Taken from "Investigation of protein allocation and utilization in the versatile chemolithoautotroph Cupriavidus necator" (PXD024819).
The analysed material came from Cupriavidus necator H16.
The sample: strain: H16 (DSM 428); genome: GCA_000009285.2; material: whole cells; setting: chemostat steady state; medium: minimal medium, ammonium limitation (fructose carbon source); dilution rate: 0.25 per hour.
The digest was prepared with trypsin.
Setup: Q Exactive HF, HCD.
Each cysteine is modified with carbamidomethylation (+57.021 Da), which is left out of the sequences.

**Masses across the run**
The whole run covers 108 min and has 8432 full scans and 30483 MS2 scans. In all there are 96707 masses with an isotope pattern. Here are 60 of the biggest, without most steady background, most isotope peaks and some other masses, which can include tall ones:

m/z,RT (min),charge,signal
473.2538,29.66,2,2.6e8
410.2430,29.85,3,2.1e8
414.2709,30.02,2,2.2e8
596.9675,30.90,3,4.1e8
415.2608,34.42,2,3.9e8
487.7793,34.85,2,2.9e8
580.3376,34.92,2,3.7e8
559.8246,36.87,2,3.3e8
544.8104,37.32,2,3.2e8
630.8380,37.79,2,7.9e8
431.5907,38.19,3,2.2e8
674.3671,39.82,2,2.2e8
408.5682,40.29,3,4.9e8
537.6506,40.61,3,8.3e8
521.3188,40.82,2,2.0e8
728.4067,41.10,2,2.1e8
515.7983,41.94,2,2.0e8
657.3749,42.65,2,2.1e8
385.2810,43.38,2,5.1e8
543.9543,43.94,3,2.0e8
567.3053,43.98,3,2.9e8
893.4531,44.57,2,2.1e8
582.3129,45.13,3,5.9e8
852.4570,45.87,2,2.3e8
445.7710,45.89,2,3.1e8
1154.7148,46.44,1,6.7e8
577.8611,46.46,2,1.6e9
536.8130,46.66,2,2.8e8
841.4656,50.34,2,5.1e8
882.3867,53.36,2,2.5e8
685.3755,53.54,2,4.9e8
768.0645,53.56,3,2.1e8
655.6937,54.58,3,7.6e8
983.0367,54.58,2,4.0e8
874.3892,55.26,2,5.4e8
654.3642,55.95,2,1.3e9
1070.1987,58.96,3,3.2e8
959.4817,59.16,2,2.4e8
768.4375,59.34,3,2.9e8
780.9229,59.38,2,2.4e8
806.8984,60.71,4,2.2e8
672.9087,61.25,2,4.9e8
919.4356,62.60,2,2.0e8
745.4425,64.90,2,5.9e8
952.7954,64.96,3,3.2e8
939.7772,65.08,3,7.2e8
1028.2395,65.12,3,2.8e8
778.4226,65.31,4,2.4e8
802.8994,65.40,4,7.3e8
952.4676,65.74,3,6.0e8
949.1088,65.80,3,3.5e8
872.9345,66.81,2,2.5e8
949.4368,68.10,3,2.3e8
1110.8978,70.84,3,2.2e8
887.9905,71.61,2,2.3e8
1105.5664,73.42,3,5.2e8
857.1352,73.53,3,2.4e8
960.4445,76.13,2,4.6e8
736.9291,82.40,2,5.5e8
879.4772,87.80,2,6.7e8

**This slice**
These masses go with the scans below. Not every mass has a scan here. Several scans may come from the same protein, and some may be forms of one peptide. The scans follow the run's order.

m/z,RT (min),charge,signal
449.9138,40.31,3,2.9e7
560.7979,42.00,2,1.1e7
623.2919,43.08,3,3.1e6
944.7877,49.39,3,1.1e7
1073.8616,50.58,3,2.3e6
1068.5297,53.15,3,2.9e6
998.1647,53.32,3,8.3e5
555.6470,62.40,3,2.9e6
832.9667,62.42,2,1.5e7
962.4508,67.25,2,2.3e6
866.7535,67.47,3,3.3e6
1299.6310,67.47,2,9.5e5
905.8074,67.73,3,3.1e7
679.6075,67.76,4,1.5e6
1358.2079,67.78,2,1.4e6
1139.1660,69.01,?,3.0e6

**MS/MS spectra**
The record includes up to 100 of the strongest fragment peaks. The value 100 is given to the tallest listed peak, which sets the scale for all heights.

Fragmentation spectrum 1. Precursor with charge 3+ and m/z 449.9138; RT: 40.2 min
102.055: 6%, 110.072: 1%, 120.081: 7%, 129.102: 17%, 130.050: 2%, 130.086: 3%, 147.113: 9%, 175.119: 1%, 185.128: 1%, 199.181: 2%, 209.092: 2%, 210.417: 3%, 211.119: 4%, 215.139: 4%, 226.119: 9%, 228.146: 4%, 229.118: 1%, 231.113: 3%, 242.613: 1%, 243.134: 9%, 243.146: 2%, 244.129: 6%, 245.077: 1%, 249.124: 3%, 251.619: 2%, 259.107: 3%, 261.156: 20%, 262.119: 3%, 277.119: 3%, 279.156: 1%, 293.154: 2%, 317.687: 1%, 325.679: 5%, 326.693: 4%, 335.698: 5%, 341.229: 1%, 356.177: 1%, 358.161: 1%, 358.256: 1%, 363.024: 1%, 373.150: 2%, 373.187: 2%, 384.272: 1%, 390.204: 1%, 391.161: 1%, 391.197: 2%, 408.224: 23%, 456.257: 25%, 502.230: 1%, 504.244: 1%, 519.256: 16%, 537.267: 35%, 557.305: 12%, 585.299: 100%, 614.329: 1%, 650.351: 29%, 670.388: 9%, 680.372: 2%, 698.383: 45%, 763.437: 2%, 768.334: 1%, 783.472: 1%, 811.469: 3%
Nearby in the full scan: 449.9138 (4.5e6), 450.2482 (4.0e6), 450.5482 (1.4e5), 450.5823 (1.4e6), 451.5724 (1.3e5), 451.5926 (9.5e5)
Labelled peaks:
ion	m/z
E immonium	102.06
F immonium	120.08
y1-H2O	129.10
y1-NH3	130.09
y1	147.11
b2-NH3	211.12
int. EI-CO	215.14
b2	228.15
int. ID	229.12
int. EI	243.13
y2-H2O	243.15
y2-NH3	244.13
int. DE	245.08
int. EF-CO	249.12
int. EF-H2O	259.11
y2	261.16
int. FN	262.12
int. EF	277.12
b5++	293.15
y5++	325.68
b3	341.23
int. IDE	358.16
int. EFN-H2O	373.15
int. IEF	390.20
int. EFN	391.16
y3-NH3	391.20
y3	408.22
b4	456.26
int. IEFN	504.24
y4-H2O	519.26
y4	537.27
a5	557.31
b5	585.30
y5	650.35
a6	670.39
b6-H2O	680.37
b6	698.38
y6	763.44
a7	783.47
b7	811.47
Putative IDs:
- ARIDEIIEFNK (99%)
From: Uptake hydrogenase large subunit (hoxG, P31891)

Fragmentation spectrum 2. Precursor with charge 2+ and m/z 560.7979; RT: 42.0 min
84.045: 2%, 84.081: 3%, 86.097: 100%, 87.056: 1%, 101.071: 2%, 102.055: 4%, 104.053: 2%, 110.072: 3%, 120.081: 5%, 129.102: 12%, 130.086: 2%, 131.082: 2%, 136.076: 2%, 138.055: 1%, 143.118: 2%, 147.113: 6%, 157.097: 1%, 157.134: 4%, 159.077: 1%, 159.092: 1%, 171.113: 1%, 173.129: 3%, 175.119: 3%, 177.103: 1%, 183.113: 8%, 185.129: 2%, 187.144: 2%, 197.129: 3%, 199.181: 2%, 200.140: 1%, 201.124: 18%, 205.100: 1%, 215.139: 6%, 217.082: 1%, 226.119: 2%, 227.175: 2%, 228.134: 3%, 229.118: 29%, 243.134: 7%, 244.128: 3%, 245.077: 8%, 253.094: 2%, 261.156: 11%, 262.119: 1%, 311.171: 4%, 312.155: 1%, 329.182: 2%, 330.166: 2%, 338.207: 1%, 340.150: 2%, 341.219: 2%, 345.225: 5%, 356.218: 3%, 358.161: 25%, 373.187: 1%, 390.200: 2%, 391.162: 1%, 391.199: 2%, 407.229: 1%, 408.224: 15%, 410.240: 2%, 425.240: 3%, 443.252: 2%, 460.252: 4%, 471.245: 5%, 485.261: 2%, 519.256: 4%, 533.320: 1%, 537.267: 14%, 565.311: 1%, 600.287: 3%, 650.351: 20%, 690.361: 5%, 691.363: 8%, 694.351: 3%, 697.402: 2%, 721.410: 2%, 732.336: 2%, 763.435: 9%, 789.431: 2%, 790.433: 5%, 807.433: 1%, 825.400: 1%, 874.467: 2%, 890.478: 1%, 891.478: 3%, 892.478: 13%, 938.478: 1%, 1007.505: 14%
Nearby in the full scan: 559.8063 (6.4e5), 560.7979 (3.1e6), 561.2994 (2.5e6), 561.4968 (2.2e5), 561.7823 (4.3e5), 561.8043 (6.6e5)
Compared with scan 1, this peptide measures about 227.14 Da lighter. The peaks in common include that scan's y1, y2, y3, y4, y5 and y6. Moved by the same mass: that scan's b4 to 229.12 (b2 here), b5 to 358.16 (b3 here), b6 to 471.25 (b4 here).
Labelled peaks:
ion	m/z
E-H2O immonium	84.05
K-NH3 immonium	84.08
L/I immonium	86.10
N immonium	87.06
E immonium	102.06
F immonium	120.08
y1-H2O	129.10
y1-NH3	130.09
y1	147.11
int. II-CO	199.18
a2	201.12
int. EI-CO	215.14
int. DE-CO	217.08
int. II	227.18
b2	229.12
int. EI	243.13
y2-NH3	244.13
int. DE	245.08
y2	261.16
int. FN	262.12
a3	330.17
int. EII-H2O	338.21
b3-H2O	340.15
int. EII	356.22
b3	358.16
int. IEF	390.20
int. EFN	391.16
y3-NH3	391.20
y3	408.22
a4	443.25
b4	471.25
int. EIIE	485.26
y4-H2O	519.26
y4	537.27
y5	650.35
y6	763.44
y7-H2O	874.47
y7	892.48
y8	1007.51
Putative IDs:
- IDEIIEFNK (99%)
From: Uptake hydrogenase large subunit (hoxG, P31891)

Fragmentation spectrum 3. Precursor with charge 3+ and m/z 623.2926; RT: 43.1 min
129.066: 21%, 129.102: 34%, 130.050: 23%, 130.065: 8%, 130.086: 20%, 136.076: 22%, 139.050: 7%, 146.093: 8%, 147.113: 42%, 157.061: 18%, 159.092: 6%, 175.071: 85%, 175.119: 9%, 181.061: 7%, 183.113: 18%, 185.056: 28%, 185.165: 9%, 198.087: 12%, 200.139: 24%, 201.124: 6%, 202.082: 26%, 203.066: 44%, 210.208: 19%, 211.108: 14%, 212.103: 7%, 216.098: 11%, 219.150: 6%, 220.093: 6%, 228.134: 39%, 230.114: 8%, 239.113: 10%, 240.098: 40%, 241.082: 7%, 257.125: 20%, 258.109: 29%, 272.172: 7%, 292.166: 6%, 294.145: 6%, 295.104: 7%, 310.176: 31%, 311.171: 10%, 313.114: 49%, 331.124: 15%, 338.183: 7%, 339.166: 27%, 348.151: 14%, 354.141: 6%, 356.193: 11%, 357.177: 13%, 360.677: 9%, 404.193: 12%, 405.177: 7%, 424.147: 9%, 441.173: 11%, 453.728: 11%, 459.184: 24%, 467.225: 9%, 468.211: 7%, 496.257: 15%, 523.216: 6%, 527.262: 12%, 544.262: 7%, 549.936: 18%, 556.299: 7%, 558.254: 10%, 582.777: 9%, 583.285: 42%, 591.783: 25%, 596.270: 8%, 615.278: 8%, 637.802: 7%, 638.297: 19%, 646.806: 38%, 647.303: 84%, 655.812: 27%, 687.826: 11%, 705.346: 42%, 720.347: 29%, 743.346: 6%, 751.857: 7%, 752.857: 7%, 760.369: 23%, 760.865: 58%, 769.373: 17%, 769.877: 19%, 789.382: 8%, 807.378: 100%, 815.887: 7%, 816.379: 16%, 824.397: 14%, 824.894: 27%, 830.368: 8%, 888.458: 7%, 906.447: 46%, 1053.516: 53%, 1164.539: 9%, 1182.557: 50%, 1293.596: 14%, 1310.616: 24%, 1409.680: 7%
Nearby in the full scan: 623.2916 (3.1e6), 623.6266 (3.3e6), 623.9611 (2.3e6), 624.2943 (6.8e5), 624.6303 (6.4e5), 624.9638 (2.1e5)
Labelled peaks:
ion	m/z
y1-H2O	129.10
y1-NH3	130.09
Y immonium	136.08
y1	147.11
W immonium	159.09
a2	175.07
b2-H2O	185.06
int. SQ-H2O	198.09
int. QV-CO	200.14
b2	203.07
int. SQ	216.10
int. QV	228.13
int. QE-CO	230.11
int. QE-H2O	240.10
int. QQ	257.13
int. QE	258.11
y2-H2O	292.17
y2	310.18
b3-H2O	313.11
b3	331.12
int. VQE-H2O	339.17
int. QQV	356.19
int. VQE	357.18
y5++	360.68
y6++	404.19
int. QEF	405.18
b4-H2O	441.17
y7++	453.73
b4	459.18
y3	496.26
y8++	527.26
b5	558.25
y9-H2O++	582.78
y4	583.29
y9++	591.78
y10-H2O++	646.81
y10-NH3++	647.30
y10++	655.81
y11++	705.35
y5	720.35
y12-H2O++	760.37
y12-NH3++	760.87
y12++	769.37
y12++ M+1	769.88
y6	807.38
y13-H2O++	824.40
y13-NH3++	824.89
y7	906.45
y8	1053.52
y9-H2O	1164.54
y9	1182.56
y10-NH3	1293.60
y10	1310.62
y11	1409.68
Putative IDs:
- DSQQVQEFVSHSWYK (99%)
From: Uptake hydrogenase large subunit (hoxG, P31891)

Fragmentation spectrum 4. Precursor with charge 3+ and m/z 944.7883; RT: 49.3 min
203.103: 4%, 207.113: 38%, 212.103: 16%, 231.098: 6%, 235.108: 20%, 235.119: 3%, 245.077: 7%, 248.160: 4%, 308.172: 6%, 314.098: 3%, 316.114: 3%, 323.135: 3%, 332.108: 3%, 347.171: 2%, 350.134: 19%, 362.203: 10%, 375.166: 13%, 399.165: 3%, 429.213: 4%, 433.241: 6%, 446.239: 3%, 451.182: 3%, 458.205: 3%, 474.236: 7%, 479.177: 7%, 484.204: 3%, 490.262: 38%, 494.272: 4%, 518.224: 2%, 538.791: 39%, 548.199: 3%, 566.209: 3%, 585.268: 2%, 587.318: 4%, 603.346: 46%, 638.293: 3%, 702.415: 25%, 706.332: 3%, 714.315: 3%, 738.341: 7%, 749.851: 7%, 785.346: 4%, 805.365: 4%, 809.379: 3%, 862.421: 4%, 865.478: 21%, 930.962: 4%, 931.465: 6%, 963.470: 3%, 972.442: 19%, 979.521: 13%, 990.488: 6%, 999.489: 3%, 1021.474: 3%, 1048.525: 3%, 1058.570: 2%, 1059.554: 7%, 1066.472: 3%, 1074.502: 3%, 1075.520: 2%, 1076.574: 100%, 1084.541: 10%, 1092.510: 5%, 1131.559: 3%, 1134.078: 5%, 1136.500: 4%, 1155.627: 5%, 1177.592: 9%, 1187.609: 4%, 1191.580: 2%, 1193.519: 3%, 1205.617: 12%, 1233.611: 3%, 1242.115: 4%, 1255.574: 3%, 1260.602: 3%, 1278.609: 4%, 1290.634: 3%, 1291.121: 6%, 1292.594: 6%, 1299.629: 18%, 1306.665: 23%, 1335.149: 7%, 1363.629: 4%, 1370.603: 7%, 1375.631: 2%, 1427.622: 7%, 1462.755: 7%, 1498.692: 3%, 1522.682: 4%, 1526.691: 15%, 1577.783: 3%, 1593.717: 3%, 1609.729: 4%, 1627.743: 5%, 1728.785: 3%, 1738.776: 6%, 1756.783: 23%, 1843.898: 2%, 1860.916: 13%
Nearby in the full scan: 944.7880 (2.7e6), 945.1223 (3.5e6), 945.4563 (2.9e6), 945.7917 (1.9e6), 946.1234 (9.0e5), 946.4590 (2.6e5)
Labelled peaks:
ion	m/z
int. TE-CO	203.10
a2	207.11
int. PN	212.10
int. TE	231.10
b2	235.11
int. HP	235.12
int. DE	245.08
y2	248.16
int. GLH	308.17
int. DES-H2O	314.10
int. ADE	316.11
int. DES	332.11
b3	350.13
y3	362.20
int. PNY	375.17
int. PWD	399.17
y4	433.24
a4	451.18
int. WDGV	458.21
int. PNYV	474.24
b4	479.18
y5	490.26
y10++	538.79
b5-H2O	548.20
b5	566.21
int. PNYVL	587.32
y6	603.35
y7	702.42
b13++	714.32
b15-H2O++	805.37
y8	865.48
y17++	930.96
y17++ M+1	931.47
b9	972.44
y9	979.52
y18-H2O++	990.49
y18++	999.49
y10-H2O	1058.57
y10-NH3	1059.55
y10	1076.57
y20++	1084.54
y21++	1134.08
y22++	1177.59
y11-H2O	1187.61
y11	1205.62
y23-NH3++	1233.61
y23++	1242.12
b11	1255.57
y24-H2O++	1290.63
y24-NH3++	1291.12
y24++	1299.63
y12	1306.67
y25++	1335.15
b12	1370.60
b13	1427.62
y14	1462.76
a14	1498.69
b14	1526.69
y15	1577.78
b15-H2O	1609.73
b15	1627.74
a16	1728.79
b16-H2O	1738.78
b16	1756.78
y17-NH3	1843.90
y17	1860.92
Putative IDs:
- YADESVGLHPWDGVTEPNYVLGANTK (99%)
From: Uptake hydrogenase large subunit (hoxG, P31891)

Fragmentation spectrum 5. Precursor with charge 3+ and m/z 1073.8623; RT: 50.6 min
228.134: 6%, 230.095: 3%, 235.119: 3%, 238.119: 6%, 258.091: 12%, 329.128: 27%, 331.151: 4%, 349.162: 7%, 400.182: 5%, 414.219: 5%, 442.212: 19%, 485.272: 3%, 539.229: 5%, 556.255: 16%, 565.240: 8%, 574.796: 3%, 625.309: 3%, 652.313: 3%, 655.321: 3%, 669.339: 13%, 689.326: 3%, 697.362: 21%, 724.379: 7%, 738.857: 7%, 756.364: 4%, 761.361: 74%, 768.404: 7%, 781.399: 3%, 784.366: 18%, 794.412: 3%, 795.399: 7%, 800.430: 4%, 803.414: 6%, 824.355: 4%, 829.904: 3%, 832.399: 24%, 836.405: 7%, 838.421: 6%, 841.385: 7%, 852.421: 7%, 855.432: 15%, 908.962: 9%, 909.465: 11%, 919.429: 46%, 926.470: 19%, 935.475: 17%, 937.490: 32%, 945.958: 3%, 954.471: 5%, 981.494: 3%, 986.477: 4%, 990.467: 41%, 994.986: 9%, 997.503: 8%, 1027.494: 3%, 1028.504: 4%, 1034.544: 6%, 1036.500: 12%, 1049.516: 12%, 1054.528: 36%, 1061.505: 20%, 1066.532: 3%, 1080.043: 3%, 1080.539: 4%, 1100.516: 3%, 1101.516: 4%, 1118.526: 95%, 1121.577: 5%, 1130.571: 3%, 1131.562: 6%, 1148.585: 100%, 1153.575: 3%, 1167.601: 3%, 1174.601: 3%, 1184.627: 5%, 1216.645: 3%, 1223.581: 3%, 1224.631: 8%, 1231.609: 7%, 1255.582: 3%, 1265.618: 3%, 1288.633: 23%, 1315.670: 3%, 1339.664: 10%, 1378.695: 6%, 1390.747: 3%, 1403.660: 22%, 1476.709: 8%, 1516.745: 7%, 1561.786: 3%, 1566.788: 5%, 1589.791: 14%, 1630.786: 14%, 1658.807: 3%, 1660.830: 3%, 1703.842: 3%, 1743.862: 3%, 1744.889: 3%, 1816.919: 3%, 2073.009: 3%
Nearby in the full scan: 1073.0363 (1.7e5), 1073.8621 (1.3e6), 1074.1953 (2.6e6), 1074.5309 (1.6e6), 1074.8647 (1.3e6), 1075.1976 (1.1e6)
Labelled peaks:
ion	m/z
int. IN	228.13
int. PC-CO	230.10
int. PH	235.12
int. PC	258.09
int. PCA	329.13
b3-H2O	331.15
b3	349.16
int. NLDG	400.18
int. PCAI	442.21
int. PCAIN	556.26
y4	565.24
b11++	574.80
int. PCAINL	669.34
y6-CH4SO	697.36
b14++	738.86
y6	761.36
y7-CH4SO	768.40
b15++	795.40
y7	832.40
b7	836.41
b16++	852.42
y8-CH4SO	855.43
b17++	908.96
b17++ M+1	909.47
y8	919.43
y9-CH4SO	926.47
b8	935.48
b19-NH3++	986.48
y9	990.47
b19++	994.99
y10-CH4SO	997.50
y20-H2O++	1027.49
y20++	1036.50
b10	1049.52
y11-CH4SO	1054.53
y10	1061.51
b21++	1080.04
b21++ M+1	1080.54
y11-H2O	1100.52
y11-H2O M+1	1101.52
y11	1118.53
b11-H2O	1130.57
b11-NH3	1131.56
b11	1148.59
y13-CH4SO	1224.63
y12	1231.61
y13	1288.63
y14-CH4SO	1339.66
y14	1403.66
b14	1476.71
y15	1516.75
a15	1561.79
y16-CH4SO	1566.79
b15	1589.79
y16	1630.79
b16	1703.84
y17	1743.86
b17	1816.92
Putative IDs:
- NPHPNYLVGGVPCAINLDGIGAASAPVNM(ox)ER (99%)
From: Uptake hydrogenase large subunit (hoxG, P31891)

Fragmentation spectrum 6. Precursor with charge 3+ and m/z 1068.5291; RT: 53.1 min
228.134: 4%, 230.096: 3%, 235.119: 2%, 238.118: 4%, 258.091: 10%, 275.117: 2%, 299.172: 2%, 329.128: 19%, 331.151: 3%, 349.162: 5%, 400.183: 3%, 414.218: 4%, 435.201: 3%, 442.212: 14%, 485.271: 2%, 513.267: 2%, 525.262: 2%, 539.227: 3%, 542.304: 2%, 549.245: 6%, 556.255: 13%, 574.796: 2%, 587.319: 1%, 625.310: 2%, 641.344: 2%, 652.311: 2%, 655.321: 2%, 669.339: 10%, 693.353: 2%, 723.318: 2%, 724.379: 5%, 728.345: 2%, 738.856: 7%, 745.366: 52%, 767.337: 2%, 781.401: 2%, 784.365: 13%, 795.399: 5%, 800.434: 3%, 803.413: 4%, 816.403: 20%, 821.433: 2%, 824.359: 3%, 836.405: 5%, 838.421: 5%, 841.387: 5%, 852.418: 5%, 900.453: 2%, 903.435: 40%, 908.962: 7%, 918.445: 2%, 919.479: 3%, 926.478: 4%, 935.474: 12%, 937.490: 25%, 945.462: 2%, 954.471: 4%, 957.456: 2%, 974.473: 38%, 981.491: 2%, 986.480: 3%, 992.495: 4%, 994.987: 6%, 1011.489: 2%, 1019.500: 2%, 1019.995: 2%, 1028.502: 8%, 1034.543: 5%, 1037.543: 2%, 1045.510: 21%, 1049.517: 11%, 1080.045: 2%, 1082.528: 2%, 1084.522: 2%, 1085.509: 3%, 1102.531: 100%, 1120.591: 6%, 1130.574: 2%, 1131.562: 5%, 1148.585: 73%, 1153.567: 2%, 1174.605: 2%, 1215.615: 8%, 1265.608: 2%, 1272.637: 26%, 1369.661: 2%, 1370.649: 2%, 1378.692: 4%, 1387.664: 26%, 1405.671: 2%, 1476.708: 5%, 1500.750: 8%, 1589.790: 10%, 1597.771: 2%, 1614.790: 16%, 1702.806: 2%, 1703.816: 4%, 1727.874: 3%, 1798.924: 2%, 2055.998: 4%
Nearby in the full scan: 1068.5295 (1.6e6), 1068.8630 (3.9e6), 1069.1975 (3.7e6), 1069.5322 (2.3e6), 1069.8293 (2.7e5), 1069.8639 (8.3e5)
Relative to scan 5, this peptide measures about 16.00 Da lighter. Recurring here: scan 5's b14, b14++, b15, b15++, b16++, b17++, b19++ and b21++. Moved by the same mass: scan 5's y4 to 549.25, y6 to 745.37, y7 to 816.40, y8 to 903.44, y9 to 974.47.
Labelled peaks:
ion	m/z
int. IN	228.13
int. PC-CO	230.10
int. PH	235.12
int. PC	258.09
int. AIN	299.17
int. PCA	329.13
b3-H2O	331.15
b3	349.16
int. NLDG	400.18
y3	435.20
int. PCAI	442.21
b10++	525.26
y4	549.25
int. PCAIN	556.26
b11++	574.80
int. PNYLV	587.32
int. PCAINL	669.34
b6	723.32
y6-NH3	728.35
b14++	738.86
y6	745.37
b15++	795.40
y7	816.40
b7	836.41
b16++	852.42
b17-NH3++	900.45
y8	903.44
b17++	908.96
b8-NH3	918.45
b8	935.47
y9	974.47
b19-NH3++	986.48
b9	992.50
b19++	994.99
y20-H2O++	1019.50
y20-NH3++	1020.00
y20++	1028.50
y10	1045.51
b10	1049.52
b21++	1080.05
y11-H2O	1084.52
y11-NH3	1085.51
y11	1102.53
a11	1120.59
b11-H2O	1130.57
b11-NH3	1131.56
b11	1148.59
y12	1215.62
y13	1272.64
y14-H2O	1369.66
y14-NH3	1370.65
y14	1387.66
b13	1405.67
b14	1476.71
y15	1500.75
b15	1589.79
y16-NH3	1597.77
y16	1614.79
y17	1727.87
y18	1798.92
y20	2056.00
Putative IDs:
- NPHPNYLVGGVPCAINLDGIGAASAPVNMER (99%)
From: Uptake hydrogenase large subunit (hoxG, P31891)

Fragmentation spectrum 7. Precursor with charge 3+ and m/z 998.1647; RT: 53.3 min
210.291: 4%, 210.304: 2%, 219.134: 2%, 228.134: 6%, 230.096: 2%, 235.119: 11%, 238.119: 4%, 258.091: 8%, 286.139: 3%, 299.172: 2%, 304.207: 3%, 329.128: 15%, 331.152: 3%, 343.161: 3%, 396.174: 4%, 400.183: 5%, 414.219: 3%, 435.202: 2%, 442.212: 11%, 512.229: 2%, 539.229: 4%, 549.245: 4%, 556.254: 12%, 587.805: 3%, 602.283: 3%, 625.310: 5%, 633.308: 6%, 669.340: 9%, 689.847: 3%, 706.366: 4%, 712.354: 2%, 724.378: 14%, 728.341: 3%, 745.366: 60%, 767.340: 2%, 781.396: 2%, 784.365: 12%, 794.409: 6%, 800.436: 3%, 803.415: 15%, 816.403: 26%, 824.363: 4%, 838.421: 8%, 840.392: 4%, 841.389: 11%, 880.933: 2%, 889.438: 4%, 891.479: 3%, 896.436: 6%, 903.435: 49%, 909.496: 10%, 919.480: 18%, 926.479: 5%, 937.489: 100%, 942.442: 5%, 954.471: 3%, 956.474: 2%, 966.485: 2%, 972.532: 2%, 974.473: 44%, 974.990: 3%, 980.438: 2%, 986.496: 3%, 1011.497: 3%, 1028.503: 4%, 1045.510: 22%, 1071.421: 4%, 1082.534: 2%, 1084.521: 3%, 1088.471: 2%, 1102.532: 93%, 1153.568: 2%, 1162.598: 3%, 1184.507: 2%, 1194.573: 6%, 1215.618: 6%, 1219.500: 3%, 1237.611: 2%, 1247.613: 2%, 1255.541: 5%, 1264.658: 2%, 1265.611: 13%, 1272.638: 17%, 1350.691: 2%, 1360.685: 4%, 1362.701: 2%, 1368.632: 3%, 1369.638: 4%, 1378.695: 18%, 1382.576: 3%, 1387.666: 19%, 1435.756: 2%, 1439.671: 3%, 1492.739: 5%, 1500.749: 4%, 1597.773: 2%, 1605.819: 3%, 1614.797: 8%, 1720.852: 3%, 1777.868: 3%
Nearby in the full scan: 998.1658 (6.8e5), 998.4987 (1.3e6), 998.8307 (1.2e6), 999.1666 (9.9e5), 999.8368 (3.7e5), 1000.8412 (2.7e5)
Relative to scan 6, the neutral mass is about 211.09 Da lighter. Recurring here: that scan's y10, y11, y12, y13, y14, y15, y16 and y20++. Shifted by that mass: scan 6's b6 to 512.23 (b4 here), b7 to 625.31 (b5 here), b8 to 724.38 (b6 here), b9 to 781.40 (b7 here), b10 to 838.42 (b8 here).
Labelled peaks:
ion	m/z
int. IN	228.13
int. PC-CO	230.10
b2	235.12
int. PC	258.09
int. LDG	286.14
int. AIN	299.17
int. PCA	329.13
b3-H2O	331.15
int. NLD	343.16
int. NLDG	400.18
y3	435.20
int. PCAI	442.21
b4	512.23
y4	549.25
int. PCAIN	556.25
b5	625.31
b12++	633.31
int. PCAINL	669.34
b13++	689.85
b6-H2O	706.37
b6	724.38
y6-NH3	728.34
y6	745.37
b7	781.40
b15-H2O++	794.41
b15++	803.42
y7	816.40
b8	838.42
b17-NH3++	880.93
b17++	889.44
y8	903.44
a9	909.50
b9-H2O	919.48
b9	937.49
y9	974.47
y20++	1028.50
y10	1045.51
y11-H2O	1084.52
y11	1102.53
b11	1194.57
y12	1215.62
a12	1237.61
b12	1265.61
y13	1272.64
a13	1350.69
b13-H2O	1360.69
b13	1378.70
y14	1387.67
b14	1492.74
y15	1500.75
y16-NH3	1597.77
b15	1605.82
y16	1614.80
b16	1720.85
b17	1777.87
Putative IDs:
- HPNYLVGGVPCAINLDGIGAASAPVNMER (99%)
From: Uptake hydrogenase large subunit (hoxG, P31891)

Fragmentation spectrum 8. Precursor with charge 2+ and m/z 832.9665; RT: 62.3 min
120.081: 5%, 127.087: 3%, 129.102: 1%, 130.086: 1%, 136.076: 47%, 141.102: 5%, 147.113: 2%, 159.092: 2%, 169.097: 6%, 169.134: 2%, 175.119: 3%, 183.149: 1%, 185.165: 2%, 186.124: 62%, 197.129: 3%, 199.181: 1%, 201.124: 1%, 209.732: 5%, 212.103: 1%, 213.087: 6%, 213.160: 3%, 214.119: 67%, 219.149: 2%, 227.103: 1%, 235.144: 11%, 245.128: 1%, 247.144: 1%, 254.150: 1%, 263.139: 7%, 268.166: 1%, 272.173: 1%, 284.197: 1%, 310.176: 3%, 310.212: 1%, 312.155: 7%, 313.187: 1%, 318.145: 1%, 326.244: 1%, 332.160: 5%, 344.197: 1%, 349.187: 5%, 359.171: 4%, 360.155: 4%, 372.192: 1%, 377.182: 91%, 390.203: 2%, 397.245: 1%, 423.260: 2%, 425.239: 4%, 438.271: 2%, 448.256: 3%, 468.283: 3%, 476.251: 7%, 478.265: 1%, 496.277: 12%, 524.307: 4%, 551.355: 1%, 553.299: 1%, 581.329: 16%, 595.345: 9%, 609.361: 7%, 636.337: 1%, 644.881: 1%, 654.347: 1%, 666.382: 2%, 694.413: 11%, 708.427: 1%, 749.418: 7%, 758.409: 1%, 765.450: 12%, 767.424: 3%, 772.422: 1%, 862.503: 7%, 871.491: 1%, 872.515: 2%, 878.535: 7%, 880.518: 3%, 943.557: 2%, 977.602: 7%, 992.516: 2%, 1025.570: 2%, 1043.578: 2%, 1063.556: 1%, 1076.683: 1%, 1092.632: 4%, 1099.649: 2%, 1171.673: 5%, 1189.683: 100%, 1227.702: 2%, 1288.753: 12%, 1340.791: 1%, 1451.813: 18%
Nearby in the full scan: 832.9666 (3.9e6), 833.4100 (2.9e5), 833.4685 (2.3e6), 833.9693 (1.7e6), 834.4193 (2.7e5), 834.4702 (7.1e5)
Labelled peaks:
ion	m/z
y1-H2O	129.10
y1-NH3	130.09
Y immonium	136.08
y1	147.11
int. VP-CO	169.13
int. VL-CO	185.17
a2	186.12
int. VP	197.13
int. PD	213.09
int. VL	213.16
b2	214.12
int. VY-CO	235.14
int. VY	263.14
int. VLA	284.20
y2	310.18
int. VPD	312.16
a3	349.19
b3-H2O	359.17
b3-NH3	360.16
b3	377.18
y3	423.26
int. PDVL	425.24
a4	448.26
b4	476.25
int. PDVLA	496.28
y4	524.31
y5	581.33
y11++	595.35
int. PDVLAI	609.36
y12++	644.88
y6	694.41
y7	765.45
y8	878.54
y9	977.60
y10	1092.63
y11-H2O	1171.67
y11	1189.68
y12	1288.75
y13	1451.81
Putative IDs:
- NVYVPDVLAIGTLYK (99%)
From: Uptake hydrogenase large subunit (hoxG, P31891)

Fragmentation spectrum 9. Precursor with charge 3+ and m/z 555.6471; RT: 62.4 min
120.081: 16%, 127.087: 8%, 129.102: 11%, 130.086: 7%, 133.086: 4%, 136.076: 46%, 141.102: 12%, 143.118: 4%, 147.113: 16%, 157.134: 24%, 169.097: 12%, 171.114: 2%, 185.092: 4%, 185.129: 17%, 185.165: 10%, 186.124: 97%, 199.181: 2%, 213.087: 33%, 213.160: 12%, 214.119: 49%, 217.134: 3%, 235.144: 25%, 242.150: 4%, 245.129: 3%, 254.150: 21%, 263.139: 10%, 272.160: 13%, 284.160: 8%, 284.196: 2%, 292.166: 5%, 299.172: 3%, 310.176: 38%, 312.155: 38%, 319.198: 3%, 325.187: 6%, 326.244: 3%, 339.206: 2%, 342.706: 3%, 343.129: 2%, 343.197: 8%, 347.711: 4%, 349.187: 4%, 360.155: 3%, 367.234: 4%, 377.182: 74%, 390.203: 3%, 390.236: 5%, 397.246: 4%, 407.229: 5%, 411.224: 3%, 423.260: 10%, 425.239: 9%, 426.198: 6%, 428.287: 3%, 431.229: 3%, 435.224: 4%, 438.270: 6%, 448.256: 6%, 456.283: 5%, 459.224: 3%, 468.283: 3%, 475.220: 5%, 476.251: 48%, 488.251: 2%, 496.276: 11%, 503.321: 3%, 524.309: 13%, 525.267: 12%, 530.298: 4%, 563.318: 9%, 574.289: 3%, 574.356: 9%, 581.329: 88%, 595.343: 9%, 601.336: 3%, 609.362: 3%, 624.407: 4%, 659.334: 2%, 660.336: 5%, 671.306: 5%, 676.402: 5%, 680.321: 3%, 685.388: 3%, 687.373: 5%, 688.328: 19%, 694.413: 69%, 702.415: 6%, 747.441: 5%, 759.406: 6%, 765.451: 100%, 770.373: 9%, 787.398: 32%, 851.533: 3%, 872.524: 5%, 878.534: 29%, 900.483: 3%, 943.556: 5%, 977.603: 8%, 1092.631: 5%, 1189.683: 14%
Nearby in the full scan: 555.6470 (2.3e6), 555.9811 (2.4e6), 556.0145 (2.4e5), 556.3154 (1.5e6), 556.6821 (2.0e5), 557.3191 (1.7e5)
Same neutral mass as scan 8, in a different charge state and at about the same time. Recurring here: that scan's y5, y6, y7, y8, y9, y10, y11 and y11++.
Labelled peaks:
ion	m/z
y1-H2O	129.10
y1-NH3	130.09
Y immonium	136.08
int. IG-CO	143.12
y1	147.11
int. LA-CO	157.13
int. IG	171.11
int. PD-CO	185.09
int. LA	185.13
int. VL-CO	185.17
a2	186.12
int. PD	213.09
int. VL	213.16
b2	214.12
int. VY-CO	235.14
int. AIG	242.15
int. IGT-H2O	254.15
int. VY	263.14
int. IGT	272.16
int. VLA	284.20
y2-H2O	292.17
y2	310.18
int. VPD	312.16
int. AIGT	343.20
y6++	347.71
a3	349.19
b3-NH3	360.16
b3	377.18
int. VPDV	411.22
y3	423.26
int. PDVL	425.24
int. GTLY	435.22
a4	448.26
b4-NH3	459.22
int. YVPD	475.22
b4	476.25
int. PDVLA	496.28
y4	524.31
y5-H2O	563.32
y5	581.33
y11++	595.34
int. PDVLAI	609.36
a6	660.34
b6-NH3	671.31
y6-H2O	676.40
b6	688.33
y6	694.41
y7-H2O	747.44
a7	759.41
y7	765.45
b7-NH3	770.37
b7	787.40
y8	878.53
b8	900.48
y9	977.60
y10	1092.63
y11	1189.68
Putative IDs:
- NVYVPDVLAIGTLYK (99%)
From: Uptake hydrogenase large subunit (hoxG, P31891)

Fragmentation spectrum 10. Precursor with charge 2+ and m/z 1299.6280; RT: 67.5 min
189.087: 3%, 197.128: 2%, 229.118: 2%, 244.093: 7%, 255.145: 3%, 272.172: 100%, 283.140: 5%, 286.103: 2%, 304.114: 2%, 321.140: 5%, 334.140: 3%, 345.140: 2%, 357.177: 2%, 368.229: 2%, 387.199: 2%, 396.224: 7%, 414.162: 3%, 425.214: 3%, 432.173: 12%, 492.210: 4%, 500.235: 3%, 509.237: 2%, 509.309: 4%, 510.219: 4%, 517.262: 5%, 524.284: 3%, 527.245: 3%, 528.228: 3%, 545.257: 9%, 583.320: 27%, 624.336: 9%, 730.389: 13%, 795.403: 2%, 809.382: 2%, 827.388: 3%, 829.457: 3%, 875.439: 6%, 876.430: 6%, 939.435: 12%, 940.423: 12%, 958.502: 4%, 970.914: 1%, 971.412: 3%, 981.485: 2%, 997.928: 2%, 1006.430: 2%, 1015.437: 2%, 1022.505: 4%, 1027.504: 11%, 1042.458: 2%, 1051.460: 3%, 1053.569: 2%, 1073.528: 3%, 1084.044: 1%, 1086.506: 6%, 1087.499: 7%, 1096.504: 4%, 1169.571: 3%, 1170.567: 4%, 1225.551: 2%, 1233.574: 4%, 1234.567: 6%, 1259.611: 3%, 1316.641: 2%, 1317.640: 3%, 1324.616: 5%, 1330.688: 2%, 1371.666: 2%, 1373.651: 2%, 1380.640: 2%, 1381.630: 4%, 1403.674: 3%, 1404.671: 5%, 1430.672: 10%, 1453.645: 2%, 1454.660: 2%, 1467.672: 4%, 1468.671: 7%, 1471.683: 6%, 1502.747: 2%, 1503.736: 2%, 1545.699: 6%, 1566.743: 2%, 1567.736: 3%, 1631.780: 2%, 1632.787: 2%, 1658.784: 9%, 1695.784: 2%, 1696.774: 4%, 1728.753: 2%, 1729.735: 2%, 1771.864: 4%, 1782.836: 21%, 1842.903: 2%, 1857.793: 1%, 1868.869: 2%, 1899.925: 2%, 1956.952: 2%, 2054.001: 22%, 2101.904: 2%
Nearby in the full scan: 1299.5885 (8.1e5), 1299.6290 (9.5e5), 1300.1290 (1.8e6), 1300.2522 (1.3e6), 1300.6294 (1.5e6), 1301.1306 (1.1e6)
Labelled peaks:
ion	m/z
b2	189.09
int. PV	197.13
int. LN(deam)	229.12
int. DQ	244.09
y2-NH3	255.15
y2	272.17
int. PGGA	283.14
b3-H2O	286.10
b3	304.11
int. TDQ	345.14
int. DQL	357.18
y3	387.20
int. QLPG	396.22
b4-H2O	414.16
b4	432.17
int. PGGAIL	509.31
a5	517.26
b5-H2O	527.25
b5-NH3	528.23
b5	545.26
y5	583.32
y6	730.39
b9-H2O	809.38
b9	827.39
y7	829.46
y8	958.50
y19++	1027.50
y9	1073.53
y20++	1084.04
y10	1259.61
y11	1373.65
y12	1430.67
y13	1545.70
y14	1658.78
y15	1771.86
y16	1842.90
b18	1868.87
y17	1899.93
y18	1956.95
y19	2054.00
Putative IDs:
- STDQLPGGAILN(deam)GNWDEVFPVDPR (99%)
From: Uptake hydrogenase large subunit (hoxG, P31891)

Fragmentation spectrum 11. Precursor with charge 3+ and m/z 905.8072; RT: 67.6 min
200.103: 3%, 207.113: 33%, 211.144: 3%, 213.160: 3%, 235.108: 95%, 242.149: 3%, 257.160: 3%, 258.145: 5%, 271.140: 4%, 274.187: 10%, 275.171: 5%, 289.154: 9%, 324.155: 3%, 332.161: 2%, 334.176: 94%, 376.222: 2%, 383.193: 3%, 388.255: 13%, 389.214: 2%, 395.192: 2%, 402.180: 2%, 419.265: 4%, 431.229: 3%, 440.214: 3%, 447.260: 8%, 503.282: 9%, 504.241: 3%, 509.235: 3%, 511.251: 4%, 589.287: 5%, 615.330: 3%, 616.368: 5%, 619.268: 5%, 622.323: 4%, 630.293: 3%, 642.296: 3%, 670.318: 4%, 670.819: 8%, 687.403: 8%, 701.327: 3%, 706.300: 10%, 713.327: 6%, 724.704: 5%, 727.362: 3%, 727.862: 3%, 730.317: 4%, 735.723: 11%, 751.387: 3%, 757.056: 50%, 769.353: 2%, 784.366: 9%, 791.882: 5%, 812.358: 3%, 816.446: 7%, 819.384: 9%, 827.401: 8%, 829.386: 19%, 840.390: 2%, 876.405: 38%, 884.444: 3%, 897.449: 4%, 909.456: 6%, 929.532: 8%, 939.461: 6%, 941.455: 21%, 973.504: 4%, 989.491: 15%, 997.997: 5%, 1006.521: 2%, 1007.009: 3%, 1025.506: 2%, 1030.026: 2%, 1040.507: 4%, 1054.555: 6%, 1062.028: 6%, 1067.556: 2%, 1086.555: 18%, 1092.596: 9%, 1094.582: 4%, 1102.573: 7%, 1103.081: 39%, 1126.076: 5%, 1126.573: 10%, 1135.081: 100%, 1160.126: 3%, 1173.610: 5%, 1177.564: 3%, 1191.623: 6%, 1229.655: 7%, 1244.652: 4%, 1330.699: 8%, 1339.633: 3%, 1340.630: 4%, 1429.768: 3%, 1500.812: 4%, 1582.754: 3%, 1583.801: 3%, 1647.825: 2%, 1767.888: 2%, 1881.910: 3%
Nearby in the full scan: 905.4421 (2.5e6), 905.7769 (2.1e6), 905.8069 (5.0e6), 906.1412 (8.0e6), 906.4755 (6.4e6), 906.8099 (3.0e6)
Labelled peaks:
ion	m/z
a2	207.11
int. LP	211.14
int. VL	213.16
b2	235.11
int. LQ	242.15
y2-H2O	257.16
y2-NH3	258.15
y2	275.17
int. PPE	324.16
int. LM(ox)A	332.16
b3	334.18
int. YVL	376.22
y3	388.26
int. PPEA	395.19
int. THY	402.18
a4	419.27
int. LM(ox)AV	431.23
b4	447.26
y4	503.28
int. PPEAN	509.24
y10++	615.33
y5	616.37
int. PPEANL	622.32
y6	687.40
y7	816.45
y8	929.53
y17++	973.50
y19-CH4SO++	1054.56
y19++	1086.56
y9	1092.60
y20-CH4SO++	1103.08
y20-H2O++	1126.08
y20-NH3++	1126.57
y20++	1135.08
y21++	1191.62
y10	1229.66
y11	1330.70
y12	1429.77
y13	1500.81
Putative IDs:
- AYVLPPEANLM(ox)AVTHYLEALDLQK (99%)
From: Uptake hydrogenase large subunit (hoxG, P31891)

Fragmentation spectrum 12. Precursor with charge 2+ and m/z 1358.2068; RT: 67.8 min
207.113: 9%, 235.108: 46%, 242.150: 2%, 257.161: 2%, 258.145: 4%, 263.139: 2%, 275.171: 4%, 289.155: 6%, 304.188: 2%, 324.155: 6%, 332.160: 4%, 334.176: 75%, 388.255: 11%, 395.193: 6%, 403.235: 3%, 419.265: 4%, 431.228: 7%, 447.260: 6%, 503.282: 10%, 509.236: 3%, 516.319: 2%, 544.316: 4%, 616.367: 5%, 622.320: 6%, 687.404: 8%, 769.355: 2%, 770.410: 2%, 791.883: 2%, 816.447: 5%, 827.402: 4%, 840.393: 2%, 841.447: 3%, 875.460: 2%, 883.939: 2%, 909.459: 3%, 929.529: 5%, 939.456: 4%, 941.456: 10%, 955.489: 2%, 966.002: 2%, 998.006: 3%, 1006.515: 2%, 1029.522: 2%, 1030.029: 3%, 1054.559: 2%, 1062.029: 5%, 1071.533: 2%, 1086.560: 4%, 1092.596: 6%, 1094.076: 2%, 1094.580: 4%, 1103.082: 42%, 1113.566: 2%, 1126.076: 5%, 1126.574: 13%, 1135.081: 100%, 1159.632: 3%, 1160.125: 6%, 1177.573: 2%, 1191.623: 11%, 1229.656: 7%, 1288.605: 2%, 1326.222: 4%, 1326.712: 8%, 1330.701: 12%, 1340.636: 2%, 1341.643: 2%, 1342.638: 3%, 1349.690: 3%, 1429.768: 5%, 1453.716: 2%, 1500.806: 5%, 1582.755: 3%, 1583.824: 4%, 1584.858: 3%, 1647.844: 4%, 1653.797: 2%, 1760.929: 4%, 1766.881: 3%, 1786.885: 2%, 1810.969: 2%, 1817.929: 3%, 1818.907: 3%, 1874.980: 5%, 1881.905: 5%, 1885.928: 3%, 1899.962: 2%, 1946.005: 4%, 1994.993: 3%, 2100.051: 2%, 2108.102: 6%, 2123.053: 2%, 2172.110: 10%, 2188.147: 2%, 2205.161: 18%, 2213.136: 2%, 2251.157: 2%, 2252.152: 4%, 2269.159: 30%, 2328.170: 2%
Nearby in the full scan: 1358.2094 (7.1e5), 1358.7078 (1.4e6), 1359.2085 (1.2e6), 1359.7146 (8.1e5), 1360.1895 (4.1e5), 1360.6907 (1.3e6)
The same neutral mass as scan 11, in a different charge state and at about the same time. Shared peaks include that scan's y9, y10, y11, y12, y13, y19++, y20++ and y21++.
Labelled peaks:
ion	m/z
a2	207.11
b2	235.11
int. LQ	242.15
y2-H2O	257.16
y2-NH3	258.15
int. YV	263.14
y2	275.17
int. PPE	324.16
b3	334.18
y3	388.26
int. PPEA	395.19
a4	419.27
b4	447.26
y4	503.28
int. PPEAN	509.24
a5	516.32
b5	544.32
y5	616.37
int. PPEANL	622.32
y6	687.40
b7	770.41
y7	816.45
b8	841.45
y8	929.53
b9	955.49
y18-NH3++	1029.52
y18-NH3++ M+1	1030.03
y19-CH4SO++	1054.56
y19++	1086.56
y9	1092.60
y20-CH4SO++	1103.08
y20-H2O++	1126.08
y20-NH3++	1126.57
y20++	1135.08
y21++	1191.62
y10	1229.66
y11	1330.70
prec-NH3++	1349.69
y12	1429.77
y13	1500.81
y14	1647.84
y15	1760.93
b16	1786.89
y16-CH4SO	1810.97
y16	1874.98
b17	1899.96
y17	1946.01
b19	2100.05
y19-CH4SO	2108.10
y19	2172.11
y20-CH4SO	2205.16
b20	2213.14
y20-H2O	2251.16
y20-H2O M+1	2252.15
y20	2269.16
b21	2328.17
Putative IDs:
- AYVLPPEANLM(ox)AVTHYLEALDLQK (99%)
From: Uptake hydrogenase large subunit (hoxG, P31891)

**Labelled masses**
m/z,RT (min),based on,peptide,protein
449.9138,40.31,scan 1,ARIDEIIEFNK,hoxG
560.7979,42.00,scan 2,IDEIIEFNK,hoxG
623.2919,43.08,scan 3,DSQQVQEFVSHSWYK,hoxG
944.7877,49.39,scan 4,YADESVGLHPWDGVTEPNYVLGANTK,hoxG
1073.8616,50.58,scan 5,NPHPNYLVGGVPCAINLDGIGAASAPVNM(ox)ER,hoxG
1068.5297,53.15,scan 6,NPHPNYLVGGVPCAINLDGIGAASAPVNMER,hoxG
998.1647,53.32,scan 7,HPNYLVGGVPCAINLDGIGAASAPVNMER,hoxG
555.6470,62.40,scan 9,NVYVPDVLAIGTLYK,hoxG
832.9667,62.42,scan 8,NVYVPDVLAIGTLYK,hoxG
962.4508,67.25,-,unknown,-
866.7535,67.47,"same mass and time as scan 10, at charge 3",STDQLPGGAILN(deam)GNWDEVFPVDPR,hoxG
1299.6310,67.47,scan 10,STDQLPGGAILN(deam)GNWDEVFPVDPR,hoxG
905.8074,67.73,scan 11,AYVLPPEANLM(ox)AVTHYLEALDLQK,hoxG
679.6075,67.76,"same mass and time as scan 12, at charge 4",AYVLPPEANLM(ox)AVTHYLEALDLQK,hoxG
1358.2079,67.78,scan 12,AYVLPPEANLM(ox)AVTHYLEALDLQK,hoxG
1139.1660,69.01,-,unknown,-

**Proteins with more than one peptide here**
- Scans 1, 2, 3, 4, 5, 6, 7, 8, 9, 10, 11 and 12: 9 peptides of Uptake hydrogenase large subunit (hoxG, P31891). These scans cover residues 191-214, 227-257, 263-288 and 317-381 of its 618 residues.